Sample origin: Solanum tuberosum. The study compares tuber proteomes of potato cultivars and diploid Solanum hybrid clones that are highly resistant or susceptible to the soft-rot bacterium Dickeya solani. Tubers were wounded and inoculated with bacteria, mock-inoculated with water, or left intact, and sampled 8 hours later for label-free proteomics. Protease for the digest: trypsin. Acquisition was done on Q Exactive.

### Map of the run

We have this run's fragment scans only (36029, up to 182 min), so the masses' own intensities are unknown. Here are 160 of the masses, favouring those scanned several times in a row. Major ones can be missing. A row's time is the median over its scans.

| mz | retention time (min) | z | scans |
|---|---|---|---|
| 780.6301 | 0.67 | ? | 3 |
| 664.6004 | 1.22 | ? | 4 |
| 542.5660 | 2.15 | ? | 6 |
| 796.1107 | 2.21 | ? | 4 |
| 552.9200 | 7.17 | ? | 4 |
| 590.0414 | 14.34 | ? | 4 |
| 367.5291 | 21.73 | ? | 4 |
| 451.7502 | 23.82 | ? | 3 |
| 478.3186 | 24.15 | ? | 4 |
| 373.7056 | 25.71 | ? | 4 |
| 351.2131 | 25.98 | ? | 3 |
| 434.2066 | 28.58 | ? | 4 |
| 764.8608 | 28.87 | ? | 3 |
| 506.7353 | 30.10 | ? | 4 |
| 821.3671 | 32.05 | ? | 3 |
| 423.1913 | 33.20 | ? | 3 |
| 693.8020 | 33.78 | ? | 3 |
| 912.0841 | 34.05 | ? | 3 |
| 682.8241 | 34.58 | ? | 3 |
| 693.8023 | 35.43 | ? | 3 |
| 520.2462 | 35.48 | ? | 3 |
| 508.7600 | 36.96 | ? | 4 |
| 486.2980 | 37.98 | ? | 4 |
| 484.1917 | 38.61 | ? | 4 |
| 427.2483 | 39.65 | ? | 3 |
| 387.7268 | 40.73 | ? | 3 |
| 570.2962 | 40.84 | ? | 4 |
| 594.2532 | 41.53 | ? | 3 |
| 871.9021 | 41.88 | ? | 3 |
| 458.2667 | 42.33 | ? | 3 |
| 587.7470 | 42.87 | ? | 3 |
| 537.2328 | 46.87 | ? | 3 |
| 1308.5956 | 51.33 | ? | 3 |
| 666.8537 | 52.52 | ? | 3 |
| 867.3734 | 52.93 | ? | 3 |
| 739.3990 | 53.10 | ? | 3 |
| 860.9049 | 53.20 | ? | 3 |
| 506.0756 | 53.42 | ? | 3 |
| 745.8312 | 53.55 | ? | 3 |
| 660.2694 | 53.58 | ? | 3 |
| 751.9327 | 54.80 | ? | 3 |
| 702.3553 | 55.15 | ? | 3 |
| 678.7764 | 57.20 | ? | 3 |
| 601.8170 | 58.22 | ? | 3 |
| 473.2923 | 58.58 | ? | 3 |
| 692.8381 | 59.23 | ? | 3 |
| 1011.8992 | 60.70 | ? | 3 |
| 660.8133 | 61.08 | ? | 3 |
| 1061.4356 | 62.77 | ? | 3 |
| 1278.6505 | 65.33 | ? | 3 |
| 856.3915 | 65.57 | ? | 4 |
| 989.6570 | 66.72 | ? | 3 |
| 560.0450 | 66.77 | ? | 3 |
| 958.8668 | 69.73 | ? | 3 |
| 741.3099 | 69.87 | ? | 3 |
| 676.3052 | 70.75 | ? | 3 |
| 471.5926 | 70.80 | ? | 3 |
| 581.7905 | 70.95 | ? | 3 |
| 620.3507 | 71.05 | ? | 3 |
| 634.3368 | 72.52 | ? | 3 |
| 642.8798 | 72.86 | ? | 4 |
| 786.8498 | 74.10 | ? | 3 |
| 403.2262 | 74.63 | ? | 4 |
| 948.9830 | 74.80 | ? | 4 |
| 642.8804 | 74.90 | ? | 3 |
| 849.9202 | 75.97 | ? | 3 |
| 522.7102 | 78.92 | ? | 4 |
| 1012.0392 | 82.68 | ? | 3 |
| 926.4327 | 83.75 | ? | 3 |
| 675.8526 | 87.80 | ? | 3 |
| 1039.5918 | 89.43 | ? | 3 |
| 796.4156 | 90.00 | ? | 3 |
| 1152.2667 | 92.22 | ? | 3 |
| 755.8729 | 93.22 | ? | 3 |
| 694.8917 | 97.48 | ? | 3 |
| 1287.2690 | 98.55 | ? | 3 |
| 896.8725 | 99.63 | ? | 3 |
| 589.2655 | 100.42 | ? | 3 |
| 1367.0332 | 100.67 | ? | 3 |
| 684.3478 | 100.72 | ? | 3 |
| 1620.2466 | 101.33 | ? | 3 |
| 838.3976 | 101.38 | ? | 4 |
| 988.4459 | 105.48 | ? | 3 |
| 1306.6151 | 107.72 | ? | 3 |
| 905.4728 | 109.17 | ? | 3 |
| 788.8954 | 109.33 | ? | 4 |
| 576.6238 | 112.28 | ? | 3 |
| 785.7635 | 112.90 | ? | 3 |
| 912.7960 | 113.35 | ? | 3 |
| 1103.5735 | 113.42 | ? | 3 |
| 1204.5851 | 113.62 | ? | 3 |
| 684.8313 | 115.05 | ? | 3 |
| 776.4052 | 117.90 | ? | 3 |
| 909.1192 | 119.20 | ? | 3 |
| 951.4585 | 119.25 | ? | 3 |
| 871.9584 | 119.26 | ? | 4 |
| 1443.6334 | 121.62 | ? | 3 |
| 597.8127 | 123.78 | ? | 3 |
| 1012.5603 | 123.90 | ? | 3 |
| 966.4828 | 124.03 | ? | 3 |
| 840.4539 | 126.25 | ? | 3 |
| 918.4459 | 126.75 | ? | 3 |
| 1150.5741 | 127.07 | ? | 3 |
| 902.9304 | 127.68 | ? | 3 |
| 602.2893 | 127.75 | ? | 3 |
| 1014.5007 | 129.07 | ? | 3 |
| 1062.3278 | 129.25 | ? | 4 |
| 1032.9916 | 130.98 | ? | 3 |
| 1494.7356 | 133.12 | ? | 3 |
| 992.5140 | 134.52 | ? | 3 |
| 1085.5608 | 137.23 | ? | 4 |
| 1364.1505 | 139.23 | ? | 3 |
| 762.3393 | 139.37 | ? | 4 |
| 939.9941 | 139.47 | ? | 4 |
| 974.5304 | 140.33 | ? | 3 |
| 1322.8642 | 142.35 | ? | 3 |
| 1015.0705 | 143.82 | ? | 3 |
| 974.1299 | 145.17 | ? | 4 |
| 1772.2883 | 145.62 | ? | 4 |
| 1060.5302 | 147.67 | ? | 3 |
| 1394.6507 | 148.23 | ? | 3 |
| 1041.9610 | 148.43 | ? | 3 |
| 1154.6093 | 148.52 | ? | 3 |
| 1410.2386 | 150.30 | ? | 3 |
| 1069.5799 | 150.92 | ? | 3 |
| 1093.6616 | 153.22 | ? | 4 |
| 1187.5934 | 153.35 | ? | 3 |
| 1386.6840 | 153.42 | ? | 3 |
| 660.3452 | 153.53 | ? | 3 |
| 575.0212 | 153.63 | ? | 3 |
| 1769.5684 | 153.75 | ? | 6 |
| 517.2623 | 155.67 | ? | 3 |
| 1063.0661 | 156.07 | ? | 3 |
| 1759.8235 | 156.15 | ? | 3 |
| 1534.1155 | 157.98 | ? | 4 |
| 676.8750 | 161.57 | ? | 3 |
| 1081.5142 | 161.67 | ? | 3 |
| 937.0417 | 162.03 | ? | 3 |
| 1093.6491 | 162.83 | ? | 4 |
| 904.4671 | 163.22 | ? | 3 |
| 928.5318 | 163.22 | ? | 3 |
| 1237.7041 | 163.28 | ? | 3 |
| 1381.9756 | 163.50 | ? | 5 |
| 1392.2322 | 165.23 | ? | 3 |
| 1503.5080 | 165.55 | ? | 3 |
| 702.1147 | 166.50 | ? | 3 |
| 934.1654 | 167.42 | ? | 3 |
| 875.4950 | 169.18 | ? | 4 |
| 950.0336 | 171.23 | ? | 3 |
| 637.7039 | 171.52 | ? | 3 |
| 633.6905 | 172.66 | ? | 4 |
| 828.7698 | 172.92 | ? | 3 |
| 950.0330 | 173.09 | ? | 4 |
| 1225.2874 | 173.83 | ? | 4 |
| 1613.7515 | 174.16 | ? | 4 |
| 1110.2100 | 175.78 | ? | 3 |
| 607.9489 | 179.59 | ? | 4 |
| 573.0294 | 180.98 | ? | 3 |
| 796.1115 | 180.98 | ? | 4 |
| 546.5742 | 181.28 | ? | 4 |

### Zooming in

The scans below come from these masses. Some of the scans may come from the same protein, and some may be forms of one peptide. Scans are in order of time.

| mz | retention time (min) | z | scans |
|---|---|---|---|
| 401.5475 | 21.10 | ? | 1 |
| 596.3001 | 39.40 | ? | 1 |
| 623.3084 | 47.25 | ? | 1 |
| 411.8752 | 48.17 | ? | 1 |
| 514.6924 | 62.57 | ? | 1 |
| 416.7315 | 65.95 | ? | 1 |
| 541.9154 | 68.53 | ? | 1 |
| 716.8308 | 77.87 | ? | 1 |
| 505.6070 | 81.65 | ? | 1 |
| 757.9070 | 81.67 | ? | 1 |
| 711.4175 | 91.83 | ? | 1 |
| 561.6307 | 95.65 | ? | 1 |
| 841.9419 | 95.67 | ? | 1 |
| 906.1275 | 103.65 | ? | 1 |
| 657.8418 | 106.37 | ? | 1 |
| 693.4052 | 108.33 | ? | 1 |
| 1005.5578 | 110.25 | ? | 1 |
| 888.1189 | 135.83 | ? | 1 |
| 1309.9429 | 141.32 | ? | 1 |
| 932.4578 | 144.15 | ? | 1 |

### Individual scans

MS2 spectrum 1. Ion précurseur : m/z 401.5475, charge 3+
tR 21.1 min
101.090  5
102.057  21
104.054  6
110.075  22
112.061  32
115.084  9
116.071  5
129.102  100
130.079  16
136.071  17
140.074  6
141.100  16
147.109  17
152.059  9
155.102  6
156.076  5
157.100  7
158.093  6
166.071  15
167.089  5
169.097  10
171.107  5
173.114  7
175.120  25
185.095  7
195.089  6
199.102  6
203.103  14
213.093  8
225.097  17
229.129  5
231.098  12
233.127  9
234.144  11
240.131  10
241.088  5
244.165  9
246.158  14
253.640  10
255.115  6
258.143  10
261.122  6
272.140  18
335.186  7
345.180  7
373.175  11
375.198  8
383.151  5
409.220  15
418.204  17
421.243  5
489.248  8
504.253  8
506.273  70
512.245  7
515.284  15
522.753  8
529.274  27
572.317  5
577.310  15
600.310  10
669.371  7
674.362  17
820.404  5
Match: RDEKPAPYAR
Assignment confidence: confident, 99%
Fragment ions: {"y4": 506.273, "b4": 529.274, "y1": 175.120, "immonium E": 102.057, "b2": 272.140, "y6": 674.362, "y5": 577.310, "y3": 409.220, "y2": 246.158, "internal DEK": 373.175, "y4++": 253.640, "y4-NH3": 489.248, "b4-NH3": 512.245, "y1-NH3": 158.093, "y2-NH3": 229.129}

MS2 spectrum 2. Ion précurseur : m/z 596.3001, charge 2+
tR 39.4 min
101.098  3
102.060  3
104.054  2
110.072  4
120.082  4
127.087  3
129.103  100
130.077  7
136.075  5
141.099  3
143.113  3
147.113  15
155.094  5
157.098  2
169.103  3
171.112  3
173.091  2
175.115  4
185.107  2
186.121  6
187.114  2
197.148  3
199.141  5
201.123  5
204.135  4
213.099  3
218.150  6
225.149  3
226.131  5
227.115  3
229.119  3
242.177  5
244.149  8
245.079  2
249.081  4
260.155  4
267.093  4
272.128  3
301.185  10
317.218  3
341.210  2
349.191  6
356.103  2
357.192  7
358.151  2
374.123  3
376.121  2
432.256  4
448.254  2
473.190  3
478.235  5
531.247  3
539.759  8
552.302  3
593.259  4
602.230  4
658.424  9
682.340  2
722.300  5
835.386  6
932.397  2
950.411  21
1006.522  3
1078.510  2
Match: IKDIEDEMAK
Assignment confidence: confident, 99%
Fragment ions: {"y1-H2O": 129.103, "y8": 950.411, "y1": 147.113, "y9++": 539.759, "y2": 218.150, "y7": 835.386, "y3": 349.191, "y6": 722.300, "y4": 478.235, "y2-NH3": 201.123, "y5": 593.259, "y9-NH3++": 531.247, "internal DIED": 473.190, "immonium M": 104.054, "y9": 1078.510, "y8-H2O": 932.397}

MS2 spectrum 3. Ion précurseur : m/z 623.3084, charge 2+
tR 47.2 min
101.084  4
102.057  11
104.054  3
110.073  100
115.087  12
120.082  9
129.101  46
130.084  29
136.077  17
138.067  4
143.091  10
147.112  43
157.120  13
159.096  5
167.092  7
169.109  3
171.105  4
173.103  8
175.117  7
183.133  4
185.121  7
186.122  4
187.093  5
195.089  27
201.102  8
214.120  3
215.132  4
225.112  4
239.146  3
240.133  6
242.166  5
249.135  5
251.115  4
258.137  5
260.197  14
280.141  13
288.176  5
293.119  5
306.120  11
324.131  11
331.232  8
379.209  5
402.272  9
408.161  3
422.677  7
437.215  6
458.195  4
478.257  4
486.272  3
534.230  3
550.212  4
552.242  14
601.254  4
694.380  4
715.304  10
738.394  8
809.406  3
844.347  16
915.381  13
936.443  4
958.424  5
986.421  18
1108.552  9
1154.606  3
Match: HGEIDYEAAIK
Assignment confidence: confident, 99%
Fragment ions: {"immonium H": 110.073, "y1-H2O": 129.101, "y1": 147.112, "b2": 195.089, "b9": 986.421, "immonium Y": 136.077, "b7": 844.347, "y2": 260.197, "b5": 552.242, "b8": 915.381, "immonium E": 102.057, "b3": 324.131, "b3-H2O": 306.120, "b6": 715.304, "y4": 402.272, "y10": 1108.552, "y3": 331.232, "a2": 167.092, "b7++": 422.677, "b4": 437.215, "a9": 958.424, "y6": 694.380, "b8++": 458.195, "b5-H2O": 534.230, "y7": 809.406}

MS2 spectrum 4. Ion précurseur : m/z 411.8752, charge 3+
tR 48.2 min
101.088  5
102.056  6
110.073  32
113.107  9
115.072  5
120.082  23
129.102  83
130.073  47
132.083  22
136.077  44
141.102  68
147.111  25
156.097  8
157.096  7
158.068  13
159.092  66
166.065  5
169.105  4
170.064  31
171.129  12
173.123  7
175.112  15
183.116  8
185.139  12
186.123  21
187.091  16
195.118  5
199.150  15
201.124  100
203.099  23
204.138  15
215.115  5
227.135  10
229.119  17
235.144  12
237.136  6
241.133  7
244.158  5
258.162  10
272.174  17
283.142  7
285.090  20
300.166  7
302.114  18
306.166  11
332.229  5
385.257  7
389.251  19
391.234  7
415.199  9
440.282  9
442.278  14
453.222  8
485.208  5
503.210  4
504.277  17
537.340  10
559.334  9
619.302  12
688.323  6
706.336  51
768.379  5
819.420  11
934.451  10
Match: IWDISDDGKGK
Assignment confidence: confident, 99%
Fragment ions: {"y1-H2O": 129.102, "immonium W": 159.092, "y7": 706.336, "y1": 147.111, "y2-H2O": 186.123, "y4": 389.251, "a2": 272.174, "y5": 504.277, "y2": 204.138, "y6": 619.302, "y8": 819.420, "y9": 934.451, "b3": 415.199, "b2": 300.166, "y7-H2O": 688.323, "y3": 332.229}

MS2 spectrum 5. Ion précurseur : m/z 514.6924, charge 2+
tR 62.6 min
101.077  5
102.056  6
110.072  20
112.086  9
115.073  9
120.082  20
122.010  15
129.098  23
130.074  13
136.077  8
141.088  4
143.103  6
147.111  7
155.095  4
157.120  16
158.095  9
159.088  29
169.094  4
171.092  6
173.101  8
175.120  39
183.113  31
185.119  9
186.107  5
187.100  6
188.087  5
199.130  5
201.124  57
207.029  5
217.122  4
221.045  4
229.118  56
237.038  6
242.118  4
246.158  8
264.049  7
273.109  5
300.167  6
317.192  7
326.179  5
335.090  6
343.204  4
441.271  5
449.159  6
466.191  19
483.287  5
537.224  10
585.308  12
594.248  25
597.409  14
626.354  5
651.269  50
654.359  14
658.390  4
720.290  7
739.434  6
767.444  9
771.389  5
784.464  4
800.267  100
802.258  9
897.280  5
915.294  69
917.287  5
Match: IDC[Methylthio]GGAC[Methylthio]AAR
Assignment confidence: confident, 99%
Fragment ions: {"y8": 800.267, "y9": 915.294, "a2": 201.124, "b2": 229.118, "y7": 651.269, "y1": 175.120, "y6": 594.248, "y4": 466.191, "y5": 537.224, "y1-NH3": 158.095, "immonium R-NH3": 112.086, "y2": 246.158, "y3": 317.192, "internal C[Methylthio]GG": 264.049, "y4-NH3": 449.159, "y3-NH3": 300.167, "y9-H2O": 897.280}

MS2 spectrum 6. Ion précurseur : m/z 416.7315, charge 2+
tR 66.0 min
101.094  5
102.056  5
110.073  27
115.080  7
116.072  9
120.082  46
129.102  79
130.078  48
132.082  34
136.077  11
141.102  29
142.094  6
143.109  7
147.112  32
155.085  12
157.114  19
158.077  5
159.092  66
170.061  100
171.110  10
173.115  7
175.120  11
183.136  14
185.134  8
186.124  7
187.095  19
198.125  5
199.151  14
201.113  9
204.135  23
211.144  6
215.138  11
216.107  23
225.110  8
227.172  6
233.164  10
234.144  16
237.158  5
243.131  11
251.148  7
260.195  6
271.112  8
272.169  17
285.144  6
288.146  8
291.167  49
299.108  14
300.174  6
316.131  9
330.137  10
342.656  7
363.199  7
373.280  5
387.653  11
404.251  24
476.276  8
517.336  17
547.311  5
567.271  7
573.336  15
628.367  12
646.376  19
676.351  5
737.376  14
Match: WEILSGK
Assignment confidence: confident, 99%
Fragment ions: {"y1-H2O": 129.102, "immonium W": 159.092, "y3": 291.167, "y1": 147.112, "y4": 404.251, "y2": 204.135, "y6": 646.376, "y5": 517.336, "y6-H2O": 628.367, "b2": 316.131, "y2-H2O": 186.124, "immonium E": 102.056}

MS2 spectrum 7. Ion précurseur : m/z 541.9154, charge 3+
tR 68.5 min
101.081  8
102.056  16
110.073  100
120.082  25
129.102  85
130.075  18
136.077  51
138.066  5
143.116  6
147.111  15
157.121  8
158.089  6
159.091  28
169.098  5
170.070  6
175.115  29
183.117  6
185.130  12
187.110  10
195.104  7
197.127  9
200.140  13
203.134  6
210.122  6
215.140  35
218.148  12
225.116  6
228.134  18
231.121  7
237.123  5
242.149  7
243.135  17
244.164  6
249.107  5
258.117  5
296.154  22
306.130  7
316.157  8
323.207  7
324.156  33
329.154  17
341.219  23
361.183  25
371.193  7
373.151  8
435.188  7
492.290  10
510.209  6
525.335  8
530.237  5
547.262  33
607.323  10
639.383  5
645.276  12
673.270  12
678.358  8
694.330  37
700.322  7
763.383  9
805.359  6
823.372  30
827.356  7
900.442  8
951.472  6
Match: HWEGYKEFWGER
Assignment confidence: confident, 99%
Fragment ions: {"immonium H": 110.073, "immonium Y": 136.077, "y5": 694.330, "y4": 547.262, "y6": 823.372, "immonium W": 159.091, "immonium F": 120.082, "y3": 361.183, "a2": 296.154, "immonium E": 102.056, "b5": 673.270, "a5": 645.276, "internal WEG": 373.151, "y6-H2O": 805.359, "b4": 510.209, "y7": 951.472, "y4-NH3": 530.237}

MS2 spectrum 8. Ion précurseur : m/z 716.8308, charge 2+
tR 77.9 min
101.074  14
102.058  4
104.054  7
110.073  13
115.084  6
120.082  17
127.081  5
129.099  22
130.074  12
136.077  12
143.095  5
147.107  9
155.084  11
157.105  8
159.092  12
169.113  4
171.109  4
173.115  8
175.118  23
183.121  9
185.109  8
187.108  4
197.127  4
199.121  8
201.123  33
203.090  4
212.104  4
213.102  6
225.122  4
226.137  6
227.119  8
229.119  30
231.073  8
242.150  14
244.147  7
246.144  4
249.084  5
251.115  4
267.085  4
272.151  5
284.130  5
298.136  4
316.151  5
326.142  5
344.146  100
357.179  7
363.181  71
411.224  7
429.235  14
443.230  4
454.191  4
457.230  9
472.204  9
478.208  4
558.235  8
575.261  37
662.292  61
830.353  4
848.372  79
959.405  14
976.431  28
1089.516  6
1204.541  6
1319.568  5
Match: IDDLQWSPDGMR
Assignment confidence: confident, 99%
Fragment ions: {"b3": 344.146, "y7": 848.372, "y3": 363.181, "y6": 662.292, "y5": 575.261, "a2": 201.123, "b2": 229.119, "y8": 976.431, "y1": 175.118, "a4": 429.235, "y8-NH3": 959.405, "internal LQ": 242.150, "immonium W": 159.092, "internal DDLQ": 472.204, "b4": 457.230, "y5-NH3": 558.235, "internal DLQ": 357.179, "immonium M": 104.054, "y9": 1089.516, "y10": 1204.541, "a3": 316.151, "y11": 1319.568, "y4": 478.208}

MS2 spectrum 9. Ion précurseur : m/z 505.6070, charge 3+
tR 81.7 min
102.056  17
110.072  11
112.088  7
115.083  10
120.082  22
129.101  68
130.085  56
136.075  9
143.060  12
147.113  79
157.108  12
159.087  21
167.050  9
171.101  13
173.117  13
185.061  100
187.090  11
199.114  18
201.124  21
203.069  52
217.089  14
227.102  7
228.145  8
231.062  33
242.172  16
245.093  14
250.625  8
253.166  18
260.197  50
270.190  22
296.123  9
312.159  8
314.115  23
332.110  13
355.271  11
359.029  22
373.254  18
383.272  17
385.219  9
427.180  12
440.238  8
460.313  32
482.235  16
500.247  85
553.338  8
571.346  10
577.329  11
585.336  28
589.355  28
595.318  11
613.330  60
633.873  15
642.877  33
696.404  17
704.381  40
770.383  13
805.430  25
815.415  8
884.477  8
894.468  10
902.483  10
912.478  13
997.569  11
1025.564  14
Match: DDLRLPTDESLLK
Assignment confidence: confident, 99%
Fragment ions: {"b4": 500.247, "y1": 147.113, "y1-H2O": 129.101, "b5": 613.330, "y1-NH3": 130.085, "a2": 203.069, "y2": 260.197, "y6": 704.381, "y11++": 642.877, "b2": 231.062, "y4": 460.313, "a5": 585.336, "y5": 589.355, "y7": 805.430, "internal LR": 270.190, "internal SL": 201.124, "immonium E": 102.056, "b4-H2O": 482.235, "y11-H2O++": 633.873, "internal DES": 332.110, "y3-H2O": 355.271, "y10-H2O++": 577.329, "b5-H2O": 595.318, "y8": 902.483, "y5-H2O": 571.346, "internal DLR": 385.219, "b4++": 250.625, "y8-H2O": 884.477, "immonium R-NH3": 112.088}

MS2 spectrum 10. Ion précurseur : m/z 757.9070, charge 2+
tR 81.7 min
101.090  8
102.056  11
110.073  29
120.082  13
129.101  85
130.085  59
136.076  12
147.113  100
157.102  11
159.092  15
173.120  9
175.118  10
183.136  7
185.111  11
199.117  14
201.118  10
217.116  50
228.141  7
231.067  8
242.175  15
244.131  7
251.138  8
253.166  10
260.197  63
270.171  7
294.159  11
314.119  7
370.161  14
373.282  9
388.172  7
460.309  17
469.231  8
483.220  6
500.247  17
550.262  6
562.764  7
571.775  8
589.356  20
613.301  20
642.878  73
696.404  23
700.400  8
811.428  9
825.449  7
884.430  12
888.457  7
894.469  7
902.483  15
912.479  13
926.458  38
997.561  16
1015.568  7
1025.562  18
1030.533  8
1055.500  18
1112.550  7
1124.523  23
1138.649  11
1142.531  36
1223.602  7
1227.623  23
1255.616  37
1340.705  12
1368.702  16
Same neutral mass as scan 9, at another charge and at about the same time. The peaks in common include that scan's b4, y1, y2, y4, y5, y8 and y11++.
Match: DDLRLPTDESLLK
Assignment confidence: confident, 99%
Fragment ions: {"y1": 147.113, "y1-H2O": 129.101, "y11++": 642.878, "y2": 260.197, "y1-NH3": 130.085, "b8": 926.458, "b11": 1255.616, "b10": 1142.531, "a11": 1227.623, "b10-H2O": 1124.523, "y5": 589.356, "b9": 1055.500, "b4": 500.247, "y4": 460.309, "b12": 1368.702, "y9-H2O": 997.561, "y8": 902.483, "a12": 1340.705, "immonium E": 102.056, "b7": 811.428, "y3": 373.282, "y12++": 700.400, "b10++": 571.775, "b10-H2O++": 562.764, "y9": 1015.568, "b4-NH3": 483.220}

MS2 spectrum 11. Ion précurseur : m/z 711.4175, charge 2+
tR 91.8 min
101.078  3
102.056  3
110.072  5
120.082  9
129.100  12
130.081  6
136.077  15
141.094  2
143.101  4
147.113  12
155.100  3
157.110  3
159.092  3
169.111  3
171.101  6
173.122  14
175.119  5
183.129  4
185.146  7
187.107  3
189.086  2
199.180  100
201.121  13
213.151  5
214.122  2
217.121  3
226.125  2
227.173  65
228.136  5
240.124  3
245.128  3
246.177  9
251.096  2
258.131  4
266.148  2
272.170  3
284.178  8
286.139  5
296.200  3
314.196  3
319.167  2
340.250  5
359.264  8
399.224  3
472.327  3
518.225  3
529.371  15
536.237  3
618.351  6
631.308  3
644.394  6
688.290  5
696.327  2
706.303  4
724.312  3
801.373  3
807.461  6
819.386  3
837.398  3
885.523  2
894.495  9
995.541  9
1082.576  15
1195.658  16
Match: IILSTSYDGLIVK
Assignment confidence: confident, 99%
Fragment ions: {"a2": 199.180, "b2": 227.173, "y11": 1195.658, "y10": 1082.576, "immonium Y": 136.077, "y5": 529.371, "internal LS": 201.121, "y1": 147.113, "y8": 894.495, "y9": 995.541, "y3": 359.264, "y7": 807.461, "y6": 644.394, "internal DGL": 286.139, "internal DGLI": 399.224, "internal ST": 189.086}

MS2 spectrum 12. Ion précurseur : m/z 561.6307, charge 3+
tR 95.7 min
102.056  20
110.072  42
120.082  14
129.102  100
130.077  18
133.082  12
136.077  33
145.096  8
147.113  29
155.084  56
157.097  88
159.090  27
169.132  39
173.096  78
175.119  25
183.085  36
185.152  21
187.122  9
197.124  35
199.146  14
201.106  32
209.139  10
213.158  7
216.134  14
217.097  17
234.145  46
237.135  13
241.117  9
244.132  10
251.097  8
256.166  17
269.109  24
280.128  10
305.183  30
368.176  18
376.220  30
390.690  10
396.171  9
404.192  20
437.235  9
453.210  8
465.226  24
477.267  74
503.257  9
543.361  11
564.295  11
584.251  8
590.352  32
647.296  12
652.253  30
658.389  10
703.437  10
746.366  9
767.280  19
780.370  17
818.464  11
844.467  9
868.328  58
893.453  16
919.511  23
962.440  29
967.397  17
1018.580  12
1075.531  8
Match: EAPVMHVTDLLTAASK
Assignment confidence: confident, 99%
Fragment ions: {"y1-H2O": 129.102, "y5": 477.267, "y2": 234.145, "immonium H": 110.072, "y6": 590.352, "y4": 376.220, "y3": 305.183, "b9-H2O": 962.440, "y1": 147.113, "internal PVMH": 465.226, "y9": 919.511, "a1": 102.056, "internal VMH": 368.176, "y2-H2O": 216.134, "b6-H2O": 647.296, "y10": 1018.580, "y8": 818.464, "internal PVMHV": 564.295, "y7": 703.437, "b3-H2O": 280.128, "internal TAA": 244.132, "b7-H2O": 746.366, "b10-H2O": 1075.531, "internal HVTD": 453.210}

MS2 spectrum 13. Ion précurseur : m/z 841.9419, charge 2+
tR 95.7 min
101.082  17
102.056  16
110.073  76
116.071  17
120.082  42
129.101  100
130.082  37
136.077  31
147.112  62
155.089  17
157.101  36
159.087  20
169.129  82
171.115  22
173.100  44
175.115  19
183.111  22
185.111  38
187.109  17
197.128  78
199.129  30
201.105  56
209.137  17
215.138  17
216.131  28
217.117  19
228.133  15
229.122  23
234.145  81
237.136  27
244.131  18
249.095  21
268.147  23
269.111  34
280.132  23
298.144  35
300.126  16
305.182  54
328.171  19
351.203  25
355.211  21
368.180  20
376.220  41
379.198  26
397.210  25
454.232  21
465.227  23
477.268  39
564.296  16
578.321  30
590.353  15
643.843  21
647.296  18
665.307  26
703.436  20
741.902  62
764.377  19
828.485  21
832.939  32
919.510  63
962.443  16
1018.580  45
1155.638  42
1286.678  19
Same neutral mass as scan 12, at another charge and at about the same time. Recurring here: scan 12's y2, y3, y4, y5, y6, y7, y9 and y10.
Match: EAPVMHVTDLLTAASK
Assignment confidence: confident, 99%
Fragment ions: {"y1-H2O": 129.101, "y2": 234.145, "internal PV": 197.128, "immonium H": 110.073, "y9": 919.510, "y1": 147.112, "y14++": 741.902, "y3": 305.182, "y10": 1018.580, "y11": 1155.638, "y4": 376.220, "y5": 477.268, "precursor-H2O++": 832.939, "y11++": 578.321, "internal HV": 237.136, "b6": 665.307, "b4-H2O": 379.198, "b4": 397.210, "b3-H2O": 280.132, "internal PVMH": 465.227, "y12++": 643.843, "y7": 703.436, "y2-NH3": 217.117, "y12": 1286.678, "internal PVM": 328.171, "b7": 764.377, "b6-H2O": 647.296, "internal TAA": 244.131, "internal LT": 215.138, "b9-H2O": 962.443, "internal PVMHV": 564.296, "a1": 102.056, "y6": 590.353}

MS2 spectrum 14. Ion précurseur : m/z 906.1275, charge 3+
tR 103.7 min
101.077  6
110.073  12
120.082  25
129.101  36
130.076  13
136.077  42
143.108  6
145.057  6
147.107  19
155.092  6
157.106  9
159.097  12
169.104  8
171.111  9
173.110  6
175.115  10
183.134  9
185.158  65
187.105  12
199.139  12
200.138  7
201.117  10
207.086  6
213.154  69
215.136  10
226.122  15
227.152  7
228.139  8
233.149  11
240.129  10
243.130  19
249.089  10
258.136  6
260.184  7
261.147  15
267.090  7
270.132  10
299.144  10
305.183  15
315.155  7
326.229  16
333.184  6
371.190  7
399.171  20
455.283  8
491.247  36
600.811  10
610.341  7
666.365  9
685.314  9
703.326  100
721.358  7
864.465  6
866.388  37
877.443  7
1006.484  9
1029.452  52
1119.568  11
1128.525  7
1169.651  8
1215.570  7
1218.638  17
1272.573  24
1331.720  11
Match: IVLEGVDKYSNLIGSVYYPDGESAK
Assignment confidence: probable, 90%
Fragment ions: {"y7": 703.326, "y9": 1029.452, "immonium Y": 136.077, "y8": 866.388, "y5": 491.247, "y1-H2O": 129.101, "y12": 1272.573, "b11": 1218.638, "y3": 305.183, "b12": 1331.720, "b11-H2O++": 600.811, "y7-H2O": 685.314, "b12++": 666.365, "b4": 455.283, "y2-H2O": 200.138, "y10": 1128.525}

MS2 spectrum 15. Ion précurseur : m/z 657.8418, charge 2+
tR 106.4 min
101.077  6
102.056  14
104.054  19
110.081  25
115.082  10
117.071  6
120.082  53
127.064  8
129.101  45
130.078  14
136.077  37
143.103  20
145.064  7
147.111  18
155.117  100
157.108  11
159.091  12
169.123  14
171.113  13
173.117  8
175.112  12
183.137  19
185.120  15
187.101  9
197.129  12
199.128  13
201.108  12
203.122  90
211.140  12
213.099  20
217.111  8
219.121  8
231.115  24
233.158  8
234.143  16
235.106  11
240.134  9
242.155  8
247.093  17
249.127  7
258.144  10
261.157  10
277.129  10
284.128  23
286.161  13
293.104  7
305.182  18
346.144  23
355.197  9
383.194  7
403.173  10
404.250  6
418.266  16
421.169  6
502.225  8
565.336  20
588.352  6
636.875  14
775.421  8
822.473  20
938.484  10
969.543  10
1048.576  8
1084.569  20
Match: VMDFGTVFLASK
Assignment confidence: confident, 99%
Fragment ions: {"a2": 203.122, "immonium F": 120.082, "y1-H2O": 129.101, "b2": 231.115, "b3": 346.144, "y10": 1084.569, "y5": 565.336, "y8": 822.473, "immonium M": 104.054, "y1": 147.111, "y3": 305.182, "y2": 234.143, "y4": 418.266, "y9": 969.543, "internal GTV": 258.144, "internal GTV-H2O": 240.134, "internal DFGT": 421.169}

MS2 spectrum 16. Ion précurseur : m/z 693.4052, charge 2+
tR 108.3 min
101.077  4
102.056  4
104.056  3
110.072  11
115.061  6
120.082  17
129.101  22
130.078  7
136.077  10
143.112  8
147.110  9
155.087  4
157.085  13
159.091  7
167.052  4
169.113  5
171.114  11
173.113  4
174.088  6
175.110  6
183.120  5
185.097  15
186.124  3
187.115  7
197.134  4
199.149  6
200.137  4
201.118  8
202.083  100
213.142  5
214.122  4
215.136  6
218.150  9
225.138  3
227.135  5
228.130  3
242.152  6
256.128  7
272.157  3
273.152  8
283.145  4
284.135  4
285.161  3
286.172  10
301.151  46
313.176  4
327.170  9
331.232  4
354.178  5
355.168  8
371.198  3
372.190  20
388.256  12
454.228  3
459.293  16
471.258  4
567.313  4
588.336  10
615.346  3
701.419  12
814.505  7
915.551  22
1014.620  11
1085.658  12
Match: SNVAVTLLEAGLAK
Assignment confidence: confident, 99%
Fragment ions: {"b2": 202.083, "b3": 301.151, "y1-H2O": 129.101, "y9": 915.551, "b4": 372.190, "y5": 459.293, "y11": 1085.658, "y7": 701.419, "y4": 388.256, "y10": 1014.620, "internal VA": 171.114, "y6": 588.336, "y2": 218.150, "y8": 814.505, "internal AGL": 242.152, "a2": 174.088, "b4-H2O": 354.178, "y3": 331.232, "b5": 471.258, "immonium E": 102.056, "b5-NH3": 454.228}

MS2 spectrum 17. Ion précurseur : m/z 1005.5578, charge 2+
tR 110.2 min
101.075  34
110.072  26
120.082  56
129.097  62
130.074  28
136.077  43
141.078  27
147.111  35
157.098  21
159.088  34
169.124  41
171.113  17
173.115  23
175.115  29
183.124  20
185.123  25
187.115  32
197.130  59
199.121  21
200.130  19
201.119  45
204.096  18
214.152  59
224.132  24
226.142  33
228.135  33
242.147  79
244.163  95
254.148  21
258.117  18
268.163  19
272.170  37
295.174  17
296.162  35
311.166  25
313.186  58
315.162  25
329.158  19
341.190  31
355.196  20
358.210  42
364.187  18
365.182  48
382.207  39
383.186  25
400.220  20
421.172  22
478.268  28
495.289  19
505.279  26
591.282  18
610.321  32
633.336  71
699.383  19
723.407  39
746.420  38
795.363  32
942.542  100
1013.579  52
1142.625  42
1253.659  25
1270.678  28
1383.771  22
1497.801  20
Match: QLASLNLQEAPVIGAFNPK
Assignment confidence: confident, 99%
Fragment ions: {"y9": 942.542, "y2": 244.163, "b2": 242.147, "y6": 633.336, "internal PV": 197.130, "a2": 214.152, "b3": 313.186, "immonium F": 120.082, "y10": 1013.579, "y11": 1142.625, "y3": 358.210, "b4-H2O": 382.207, "b7-NH3": 723.407, "y7": 746.420, "y1": 147.111, "b3-NH3": 296.162, "internal LN": 228.135, "b6-NH3": 610.321, "y12": 1270.678, "y4": 505.279, "b4-NH3": 383.186, "y12-NH3": 1253.659, "y13": 1383.771, "y14": 1497.801, "b4": 400.220, "b5-H2O": 495.289, "internal IG": 171.113, "b3-H2O": 295.174}

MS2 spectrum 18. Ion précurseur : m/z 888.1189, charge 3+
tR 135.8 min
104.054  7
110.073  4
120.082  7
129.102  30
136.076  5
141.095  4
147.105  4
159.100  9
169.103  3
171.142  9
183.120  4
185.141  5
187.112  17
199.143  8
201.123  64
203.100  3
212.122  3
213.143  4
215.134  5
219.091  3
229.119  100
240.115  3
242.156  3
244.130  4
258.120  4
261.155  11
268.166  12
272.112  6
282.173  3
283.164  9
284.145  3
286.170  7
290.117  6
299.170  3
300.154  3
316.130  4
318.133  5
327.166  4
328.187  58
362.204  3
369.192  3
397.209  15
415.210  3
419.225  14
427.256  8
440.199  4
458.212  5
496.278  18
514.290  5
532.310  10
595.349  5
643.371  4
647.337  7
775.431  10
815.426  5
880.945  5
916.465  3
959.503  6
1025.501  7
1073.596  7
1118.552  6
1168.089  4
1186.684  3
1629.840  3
Match: DLVVSVMSAMGEEQINAIKDIGTKN
Assignment confidence: confident, 99%
Fragment ions: {"b2": 229.119, "a2": 201.123, "b3": 328.187, "b5-H2O": 496.278, "y4": 419.225, "y2": 261.155, "y5": 532.310, "y7": 775.431, "b4": 427.256, "internal VV": 199.143, "y6": 647.337, "y10": 1073.596, "y19++": 1025.501, "immonium M": 104.054, "internal MSA": 290.117, "y21++": 1118.552, "b5": 514.290, "y15++": 815.426, "b6-H2O": 595.349, "y16++": 880.945, "y2-NH3": 244.130, "y22++": 1168.089, "y3": 362.204, "internal INA": 299.170, "y17++": 916.465, "y11": 1186.684, "y15": 1629.840}

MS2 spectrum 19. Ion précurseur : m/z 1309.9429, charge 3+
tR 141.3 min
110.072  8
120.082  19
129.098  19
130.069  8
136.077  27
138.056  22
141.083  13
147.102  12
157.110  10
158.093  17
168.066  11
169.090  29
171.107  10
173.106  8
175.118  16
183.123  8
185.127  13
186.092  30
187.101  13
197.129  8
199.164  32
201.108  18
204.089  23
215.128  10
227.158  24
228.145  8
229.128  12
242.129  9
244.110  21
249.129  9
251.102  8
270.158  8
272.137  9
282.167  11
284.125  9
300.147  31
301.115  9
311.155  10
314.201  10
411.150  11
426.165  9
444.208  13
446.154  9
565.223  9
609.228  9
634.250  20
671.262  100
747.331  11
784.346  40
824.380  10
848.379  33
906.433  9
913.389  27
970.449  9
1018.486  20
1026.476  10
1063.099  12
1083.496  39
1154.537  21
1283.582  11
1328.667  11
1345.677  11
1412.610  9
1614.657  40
Match: LISPDGKENEIEVSDDQYILDAAEEAGLELPYSC[Methylthio]R
Assignment confidence: probable, 90%
Fragment ions: {"y5": 671.262, "y6": 784.346, "y9": 1083.496, "immonium Y": 136.077, "y7": 913.389, "y10": 1154.537, "y1-NH3": 158.093, "y1": 175.118, "y11": 1283.582, "y3": 411.150, "y8": 1026.476, "y1-H2O": 157.110, "internal SDDQ": 446.154, "y12": 1412.610}

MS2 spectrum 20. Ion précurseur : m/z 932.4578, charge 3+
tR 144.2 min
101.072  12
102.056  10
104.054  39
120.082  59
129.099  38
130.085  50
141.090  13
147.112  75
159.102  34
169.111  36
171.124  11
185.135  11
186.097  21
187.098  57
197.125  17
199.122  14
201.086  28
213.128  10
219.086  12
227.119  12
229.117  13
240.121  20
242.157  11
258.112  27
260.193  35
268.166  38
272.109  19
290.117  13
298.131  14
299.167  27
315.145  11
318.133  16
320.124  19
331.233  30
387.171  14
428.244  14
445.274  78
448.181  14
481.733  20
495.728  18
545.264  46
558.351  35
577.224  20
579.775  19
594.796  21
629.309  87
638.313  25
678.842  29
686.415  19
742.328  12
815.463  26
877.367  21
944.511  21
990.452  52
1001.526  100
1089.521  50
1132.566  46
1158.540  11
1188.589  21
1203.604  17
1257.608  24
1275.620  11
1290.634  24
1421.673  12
Match: DGFQEGKDLVVSVMSAMGEEQINAIK
Assignment confidence: confident, 99%
Fragment ions: {"y9": 1001.526, "b12-H2O++": 629.309, "y4": 445.274, "y1": 147.112, "immonium F": 120.082, "b9": 990.452, "y1-NH3": 130.085, "b10": 1089.521, "b10++": 545.264, "y10": 1132.566, "immonium M": 104.054, "y2": 260.193, "y3": 331.233, "b13-H2O++": 678.842, "y7": 815.463, "b12++": 638.313, "y12": 1290.634, "b12-H2O": 1257.608, "b11": 1188.589, "b11++": 594.796, "y8": 944.511, "b8": 877.367, "b5": 577.224, "b3": 320.124, "y6": 686.415, "b9++": 495.728, "y11": 1203.604, "y4-NH3": 428.244, "b4": 448.181, "internal DL": 229.117, "internal MSA": 290.117, "y13": 1421.673, "immonium Q": 101.072, "b12": 1275.620, "immonium E": 102.056}

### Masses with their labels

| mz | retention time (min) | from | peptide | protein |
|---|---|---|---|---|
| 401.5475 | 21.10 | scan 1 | RDEKPAPYAR | a variant or close relative of Ribonuclease (M1B4H0) |
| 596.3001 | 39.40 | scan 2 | IKDIEDEMAK | Developmentally regulated GTP-binding protein (A0ABQ7V2N8) |
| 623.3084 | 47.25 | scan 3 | HGEIDYEAAIK | AAA+ ATPase domain-containing protein (A0ABQ7WWX1) |
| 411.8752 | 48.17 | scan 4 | IWDISDDGKGK | 66 kDa stress protein (A0ABQ7UQ63) |
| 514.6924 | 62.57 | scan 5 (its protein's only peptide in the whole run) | IDC[Methylthio]GGAC[Methylthio]AAR | SN2 (rests on one peptide) |
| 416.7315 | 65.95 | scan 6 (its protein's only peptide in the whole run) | WEILSGK | Phospholipase A1 (M1C3T8) (rests on one peptide) |
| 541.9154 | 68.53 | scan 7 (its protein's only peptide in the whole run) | HWEGYKEFWGER | Succinate dehydrogenase subunit 6, mitochondrial (A0ABQ7W919) (rests on one peptide) |
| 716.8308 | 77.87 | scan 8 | IDDLQWSPDGMR | 66 kDa stress protein (A0ABQ7UQ63) |
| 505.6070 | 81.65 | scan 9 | DDLRLPTDESLLK | EIF5A3 |
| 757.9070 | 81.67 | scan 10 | DDLRLPTDESLLK | EIF5A3 |
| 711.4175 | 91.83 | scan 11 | IILSTSYDGLIVK | 66 kDa stress protein (A0ABQ7UQ63) |
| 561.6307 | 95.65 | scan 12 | EAPVMHVTDLLTAASK | Ribonuclease (M1B4H0) |
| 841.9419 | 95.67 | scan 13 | EAPVMHVTDLLTAASK | Ribonuclease (M1B4H0) |
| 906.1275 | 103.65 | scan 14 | IVLEGVDKYSNLIGSVYYPDGESAK | Ribonuclease (M1B4H0) |
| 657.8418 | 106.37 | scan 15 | VMDFGTVFLASK | Ribonuclease (M1B4H0) |
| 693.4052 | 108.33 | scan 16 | SNVAVTLLEAGLAK | Ribonuclease (M1B4H0) |
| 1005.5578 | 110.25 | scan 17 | QLASLNLQEAPVIGAFNPK | Ribonuclease (M1B4H0) |
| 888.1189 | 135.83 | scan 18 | DLVVSVMSAMGEEQINAIKDIGTKN | EIF5A3 |
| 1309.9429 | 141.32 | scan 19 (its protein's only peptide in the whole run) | LISPDGKENEIEVSDDQYILDAAEEAGLELPYSC[Methylthio]R | Ferredoxin (A0ABQ7W514) (rests on one peptide) |
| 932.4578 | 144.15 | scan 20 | DGFQEGKDLVVSVMSAMGEEQINAIK | EIF5A3 |

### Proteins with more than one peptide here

- Scans 1, 12, 13, 14, 15, 16 and 17: 6 peptides of Ribonuclease (LOC102599872, M1B4H0) or of its close relatives.
- Scans 4, 8 and 11: 3 peptides of 66 kDa stress protein (KY290_023793, A0ABQ7UQ63). These scans cover residues 103-114, 259-269 and 339-351 of its 609 residues.
- Scans 9, 10, 18 and 20: 3 peptides of Eukaryotic translation initiation factor 5A-3 (EIF5A3, P56335). These scans cover residues 113-125 and 129-160 of its 160 residues.